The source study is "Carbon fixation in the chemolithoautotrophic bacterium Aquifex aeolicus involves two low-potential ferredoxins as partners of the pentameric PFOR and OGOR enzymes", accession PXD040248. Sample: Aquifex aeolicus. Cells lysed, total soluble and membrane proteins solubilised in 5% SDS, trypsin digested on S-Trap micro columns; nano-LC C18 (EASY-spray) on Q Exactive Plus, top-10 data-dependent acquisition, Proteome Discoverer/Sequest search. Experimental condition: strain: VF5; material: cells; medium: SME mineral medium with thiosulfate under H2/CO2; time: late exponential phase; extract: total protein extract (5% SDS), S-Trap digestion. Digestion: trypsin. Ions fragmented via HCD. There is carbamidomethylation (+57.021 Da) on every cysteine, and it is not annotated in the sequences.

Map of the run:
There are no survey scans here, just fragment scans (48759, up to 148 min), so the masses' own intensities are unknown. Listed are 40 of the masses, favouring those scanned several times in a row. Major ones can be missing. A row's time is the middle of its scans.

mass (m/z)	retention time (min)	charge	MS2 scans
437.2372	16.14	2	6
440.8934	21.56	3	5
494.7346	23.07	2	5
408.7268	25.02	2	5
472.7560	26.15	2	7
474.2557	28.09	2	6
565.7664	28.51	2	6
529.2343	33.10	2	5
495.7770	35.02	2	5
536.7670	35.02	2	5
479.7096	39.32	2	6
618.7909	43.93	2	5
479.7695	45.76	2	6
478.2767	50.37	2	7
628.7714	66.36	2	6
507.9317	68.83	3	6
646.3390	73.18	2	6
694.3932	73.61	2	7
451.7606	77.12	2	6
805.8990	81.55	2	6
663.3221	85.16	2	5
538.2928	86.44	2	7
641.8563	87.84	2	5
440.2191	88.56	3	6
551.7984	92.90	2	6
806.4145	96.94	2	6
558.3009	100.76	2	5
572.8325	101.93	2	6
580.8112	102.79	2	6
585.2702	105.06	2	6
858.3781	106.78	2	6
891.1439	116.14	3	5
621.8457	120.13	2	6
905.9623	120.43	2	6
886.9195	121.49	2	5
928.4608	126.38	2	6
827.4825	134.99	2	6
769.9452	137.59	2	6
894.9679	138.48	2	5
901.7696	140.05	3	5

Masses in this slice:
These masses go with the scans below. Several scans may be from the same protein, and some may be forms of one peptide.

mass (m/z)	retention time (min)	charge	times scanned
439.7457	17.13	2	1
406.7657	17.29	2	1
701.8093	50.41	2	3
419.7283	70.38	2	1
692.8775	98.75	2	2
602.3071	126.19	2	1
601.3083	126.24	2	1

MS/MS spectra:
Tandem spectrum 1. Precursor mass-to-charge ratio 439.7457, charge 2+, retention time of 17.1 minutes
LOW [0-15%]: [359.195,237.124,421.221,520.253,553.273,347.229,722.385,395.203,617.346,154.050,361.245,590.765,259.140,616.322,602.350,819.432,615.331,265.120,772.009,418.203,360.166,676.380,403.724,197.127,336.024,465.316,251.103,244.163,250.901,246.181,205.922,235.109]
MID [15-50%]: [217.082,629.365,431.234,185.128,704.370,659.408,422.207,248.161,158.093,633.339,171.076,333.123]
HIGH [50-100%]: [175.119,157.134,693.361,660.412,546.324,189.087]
Candidate: RAYELAR, highly likely
From: tRNA pseudouridine synthase B (truB, O66922)
Fragment matches: [(175.119, "y1"), (722.385, "y6"), (520.253, "b4"), (633.339, "b5"), (704.370, "b6"), (158.093, "y1-NH3"), (615.331, "b5-H2O"), (676.380, "a6"), (431.234, "prec-NH3^2")]

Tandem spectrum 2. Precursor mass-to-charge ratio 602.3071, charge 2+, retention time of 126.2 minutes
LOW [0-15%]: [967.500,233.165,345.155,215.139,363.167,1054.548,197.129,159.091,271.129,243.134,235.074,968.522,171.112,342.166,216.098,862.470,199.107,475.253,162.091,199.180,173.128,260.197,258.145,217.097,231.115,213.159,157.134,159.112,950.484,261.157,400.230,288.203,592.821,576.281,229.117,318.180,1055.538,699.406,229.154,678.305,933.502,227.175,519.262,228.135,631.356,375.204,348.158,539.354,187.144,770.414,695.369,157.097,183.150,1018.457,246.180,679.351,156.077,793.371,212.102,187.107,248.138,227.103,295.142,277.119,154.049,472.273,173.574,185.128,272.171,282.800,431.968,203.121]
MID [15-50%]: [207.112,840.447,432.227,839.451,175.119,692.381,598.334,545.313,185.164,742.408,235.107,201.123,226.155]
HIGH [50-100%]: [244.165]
Candidate: FSQFFIGMPK as its M+2 isotope, highly likely
From: tRNA pseudouridine synthase B (truB, O66922)
Fragment matches: [(244.165, "y2"), (375.204, "y3"), (432.227, "y4"), (545.313, "y5"), (692.381, "y6"), (839.451, "y7"), (967.500, "y8"), (1054.548, "y9"), (235.107, "b2"), (363.167, "b3"), (226.155, "y2-H2O"), (950.484, "y8-NH3"), (519.262, "y9-NH3^2"), (217.097, "b2-H2O"), (345.155, "b3-H2O"), (207.112, "a2"), (318.180, "FIG internal"), (840.447, "y7 13C")]

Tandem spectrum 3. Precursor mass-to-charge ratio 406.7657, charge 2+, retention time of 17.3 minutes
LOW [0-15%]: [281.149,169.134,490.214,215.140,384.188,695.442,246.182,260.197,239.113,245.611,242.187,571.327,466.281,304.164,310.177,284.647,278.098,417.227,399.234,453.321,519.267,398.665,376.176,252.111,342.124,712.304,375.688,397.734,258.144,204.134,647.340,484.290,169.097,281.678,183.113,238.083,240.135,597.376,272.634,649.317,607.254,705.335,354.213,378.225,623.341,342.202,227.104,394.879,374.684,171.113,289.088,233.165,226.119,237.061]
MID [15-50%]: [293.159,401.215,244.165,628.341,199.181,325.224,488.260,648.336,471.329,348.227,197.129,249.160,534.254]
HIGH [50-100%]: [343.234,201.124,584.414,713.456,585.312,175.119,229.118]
Candidate: VELKPVK, almost certain
From: tRNA pseudouridine synthase B (truB, O66922)
Fragment matches: [(246.182, "y2"), (343.234, "y3"), (471.329, "y4"), (584.414, "y5"), (713.456, "y6"), (229.118, "b2"), (342.202, "b3"), (325.224, "y3-H2O"), (453.321, "y4-H2O"), (695.442, "y6-H2O"), (348.227, "y6-H2O^2"), (201.124, "a2")]
Probably co-isolated: THHNVGGLPER (3+), giving y1 175.119, b2 239.113, y2 304.164, b3 376.176, y3 401.215, b4 490.214, y6 628.341

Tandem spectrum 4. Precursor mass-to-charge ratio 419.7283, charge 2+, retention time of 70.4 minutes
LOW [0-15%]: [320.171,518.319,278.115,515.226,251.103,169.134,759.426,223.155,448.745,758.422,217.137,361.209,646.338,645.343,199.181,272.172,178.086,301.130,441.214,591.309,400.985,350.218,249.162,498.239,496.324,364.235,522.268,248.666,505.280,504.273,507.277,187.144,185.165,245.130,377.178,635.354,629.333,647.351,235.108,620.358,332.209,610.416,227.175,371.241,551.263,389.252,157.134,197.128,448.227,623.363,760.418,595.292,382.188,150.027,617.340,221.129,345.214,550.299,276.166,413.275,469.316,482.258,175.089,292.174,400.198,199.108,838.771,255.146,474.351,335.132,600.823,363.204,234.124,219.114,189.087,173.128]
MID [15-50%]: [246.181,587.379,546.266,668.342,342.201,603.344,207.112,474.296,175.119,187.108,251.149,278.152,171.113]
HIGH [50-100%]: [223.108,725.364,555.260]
Candidate: LGIGGYMK, almost certain
From: tRNA pseudouridine synthase B (truB, O66922)
Fragment matches: [(278.152, "y2"), (441.214, "y3"), (498.239, "y4"), (555.260, "y5"), (668.342, "y6"), (725.364, "y7"), (171.113, "b2"), (278.115, "GGY internal")]

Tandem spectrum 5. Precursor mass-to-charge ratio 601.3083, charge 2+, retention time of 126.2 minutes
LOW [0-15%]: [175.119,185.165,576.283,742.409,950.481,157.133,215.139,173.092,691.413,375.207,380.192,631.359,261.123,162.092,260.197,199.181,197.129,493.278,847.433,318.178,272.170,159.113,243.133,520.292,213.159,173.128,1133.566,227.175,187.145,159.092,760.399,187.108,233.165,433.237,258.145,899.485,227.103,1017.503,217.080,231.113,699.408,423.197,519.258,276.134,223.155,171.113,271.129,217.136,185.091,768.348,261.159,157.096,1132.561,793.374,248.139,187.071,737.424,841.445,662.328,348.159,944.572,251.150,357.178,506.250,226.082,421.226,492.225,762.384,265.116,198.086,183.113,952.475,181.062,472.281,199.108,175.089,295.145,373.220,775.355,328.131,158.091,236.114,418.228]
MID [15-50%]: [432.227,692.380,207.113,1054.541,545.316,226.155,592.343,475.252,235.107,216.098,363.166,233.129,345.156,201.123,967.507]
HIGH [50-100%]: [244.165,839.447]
Candidate: FSQFFIGMPK, almost certain
From: tRNA pseudouridine synthase B (truB, O66922)
Fragment matches: [(244.165, "y2"), (375.207, "y3"), (432.227, "y4"), (545.316, "y5"), (692.380, "y6"), (839.447, "y7"), (967.507, "y8"), (1054.541, "y9"), (235.107, "b2"), (363.166, "b3"), (226.155, "y2-H2O"), (950.481, "y8-NH3"), (519.258, "y9-NH3^2"), (345.156, "b3-H2O"), (492.225, "b4-H2O"), (207.113, "a2"), (171.113, "IG internal"), (198.086, "SQ-H2O internal"), (216.098, "SQ internal"), (233.165, "FI-CO internal"), (248.139, "QF-CO internal"), (261.159, "FI internal"), (276.134, "QF internal"), (295.145, "FF internal")]
Probably co-isolated: LEHLVVVSPYEDGLSEYAHIK (4+), giving b2 243.133, y2 260.197, b3 380.192, b4 493.278, b5 592.343, y5 631.359, b6 691.413, y6 760.399, y7 847.433, y10 1132.561

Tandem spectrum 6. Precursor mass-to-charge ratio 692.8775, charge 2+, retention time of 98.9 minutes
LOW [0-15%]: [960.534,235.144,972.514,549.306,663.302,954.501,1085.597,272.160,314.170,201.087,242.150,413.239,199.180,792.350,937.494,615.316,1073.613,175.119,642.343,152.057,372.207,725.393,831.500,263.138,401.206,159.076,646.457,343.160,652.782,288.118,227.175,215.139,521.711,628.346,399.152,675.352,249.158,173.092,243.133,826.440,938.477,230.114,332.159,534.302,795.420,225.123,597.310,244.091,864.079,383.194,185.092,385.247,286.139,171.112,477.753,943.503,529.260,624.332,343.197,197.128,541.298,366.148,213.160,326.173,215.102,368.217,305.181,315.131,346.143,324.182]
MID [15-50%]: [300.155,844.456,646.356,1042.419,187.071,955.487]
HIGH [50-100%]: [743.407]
Candidate: GEILQTPPPFSAK, almost certain
From: tRNA pseudouridine synthase B (truB, O66922)
Fragment matches: [(305.181, "y3"), (549.306, "y5"), (646.356, "y6"), (743.407, "y7"), (372.207, "y7^2"), (844.456, "y8"), (972.514, "y9"), (1085.597, "y10"), (187.071, "b2"), (300.155, "b3"), (413.239, "b4"), (541.298, "b5"), (642.343, "b6"), (628.346, "y6-H2O"), (725.393, "y7-H2O"), (826.440, "y8-H2O"), (954.501, "y9-H2O"), (955.487, "y9-NH3"), (477.753, "y9-H2O^2"), (534.302, "y10-H2O^2"), (624.332, "b6-H2O"), (159.076, "a2"), (272.160, "a3"), (385.247, "a4"), (199.180, "IL-CO internal"), (215.139, "EI-CO internal"), (225.123, "EI-H2O internal"), (227.175, "IL internal"), (230.114, "QT internal"), (242.150, "LQ internal"), (243.133, "EI internal"), (332.159, "PFS internal"), (343.197, "LQT internal")]

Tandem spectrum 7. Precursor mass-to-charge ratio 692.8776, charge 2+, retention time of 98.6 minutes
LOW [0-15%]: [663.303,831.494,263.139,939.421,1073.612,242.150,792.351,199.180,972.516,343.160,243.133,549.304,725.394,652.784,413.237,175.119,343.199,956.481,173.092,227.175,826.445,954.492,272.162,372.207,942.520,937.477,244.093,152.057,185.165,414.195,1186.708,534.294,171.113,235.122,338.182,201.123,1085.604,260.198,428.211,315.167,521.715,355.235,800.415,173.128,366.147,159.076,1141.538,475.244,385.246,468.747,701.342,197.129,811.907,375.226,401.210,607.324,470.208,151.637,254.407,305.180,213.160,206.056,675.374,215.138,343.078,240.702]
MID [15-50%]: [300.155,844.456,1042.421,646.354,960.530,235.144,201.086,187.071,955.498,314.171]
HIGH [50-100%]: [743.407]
Same precursor as scan 6 and at about the same time. Shared peaks include scan 6's y3, y5, y6, y7, y7^2, y8, y9 and y10.
Candidate: GEILQTPPPFSAK, almost certain
From: tRNA pseudouridine synthase B (truB, O66922)
Fragment matches: [(305.180, "y3"), (549.304, "y5"), (646.354, "y6"), (743.407, "y7"), (372.207, "y7^2"), (844.456, "y8"), (972.516, "y9"), (1085.604, "y10"), (187.071, "b2"), (300.155, "b3"), (413.237, "b4"), (201.123, "y2-NH3"), (315.167, "y6-NH3^2"), (725.394, "y7-H2O"), (826.445, "y8-H2O"), (954.492, "y9-H2O"), (955.498, "y9-NH3"), (534.294, "y10-H2O^2"), (159.076, "a2"), (272.162, "a3"), (385.246, "a4"), (199.180, "IL-CO internal"), (215.138, "EI-CO internal"), (227.175, "IL internal"), (242.150, "LQ internal"), (243.133, "EI internal"), (343.199, "LQT internal"), (355.235, "ILQ internal")]

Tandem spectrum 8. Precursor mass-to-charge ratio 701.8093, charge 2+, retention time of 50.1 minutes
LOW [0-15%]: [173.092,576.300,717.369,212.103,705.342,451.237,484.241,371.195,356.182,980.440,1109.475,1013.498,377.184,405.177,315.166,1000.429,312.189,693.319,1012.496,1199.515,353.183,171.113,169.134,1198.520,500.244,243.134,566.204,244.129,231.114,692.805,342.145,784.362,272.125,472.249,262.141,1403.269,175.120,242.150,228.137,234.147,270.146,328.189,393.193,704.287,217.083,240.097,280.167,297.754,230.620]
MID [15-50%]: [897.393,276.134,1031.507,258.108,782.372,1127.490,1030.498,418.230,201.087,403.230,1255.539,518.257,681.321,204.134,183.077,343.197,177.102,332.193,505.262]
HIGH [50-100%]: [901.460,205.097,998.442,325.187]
Candidate: FGAETDTYDAQGK, almost certain
From: tRNA pseudouridine synthase B (truB, O66922)
Fragment matches: [(204.134, "y2"), (332.193, "y3"), (403.230, "y4"), (518.257, "y5"), (681.321, "y6"), (782.372, "y7"), (897.393, "y8"), (998.442, "y9"), (1127.490, "y10"), (1198.520, "y11"), (1255.539, "y12"), (205.097, "b2"), (276.134, "b3"), (405.177, "b4"), (315.166, "y3-NH3"), (500.244, "y5-H2O"), (980.440, "y9-H2O"), (1109.475, "y10-H2O"), (704.287, "b7-H2O"), (177.102, "a2"), (377.184, "a4"), (692.805, "prec-H2O^2"), (217.083, "TD internal"), (1199.515, "y11 13C")]
Probably co-isolated: EAGIEPVEASPSSK (2+), giving b2 201.087, y2 234.147, b3 258.108, b4 371.195, y4 418.230, y5 505.262, y6 576.300, y7 705.342, y9 901.460, y10 1030.498

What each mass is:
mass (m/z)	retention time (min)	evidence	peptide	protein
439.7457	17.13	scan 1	RAYELAR	truB
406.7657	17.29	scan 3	VELKPVK	truB
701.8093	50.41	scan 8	FGAETDTYDAQGK	truB
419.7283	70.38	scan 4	LGIGGYMK	truB
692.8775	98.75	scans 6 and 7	GEILQTPPPFSAK	truB
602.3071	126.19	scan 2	FSQFFIGMPK as its M+2 isotope	truB
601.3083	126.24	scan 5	FSQFFIGMPK	truB

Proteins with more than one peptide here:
- Scans 1, 2, 3, 4, 5, 6, 7 and 8: 6 peptides of tRNA pseudouridine synthase B (truB, O66922). These scans cover residues 55-64, 72-84, 107-119, 125-131, 136-142 and 183-190 of its 287 residues.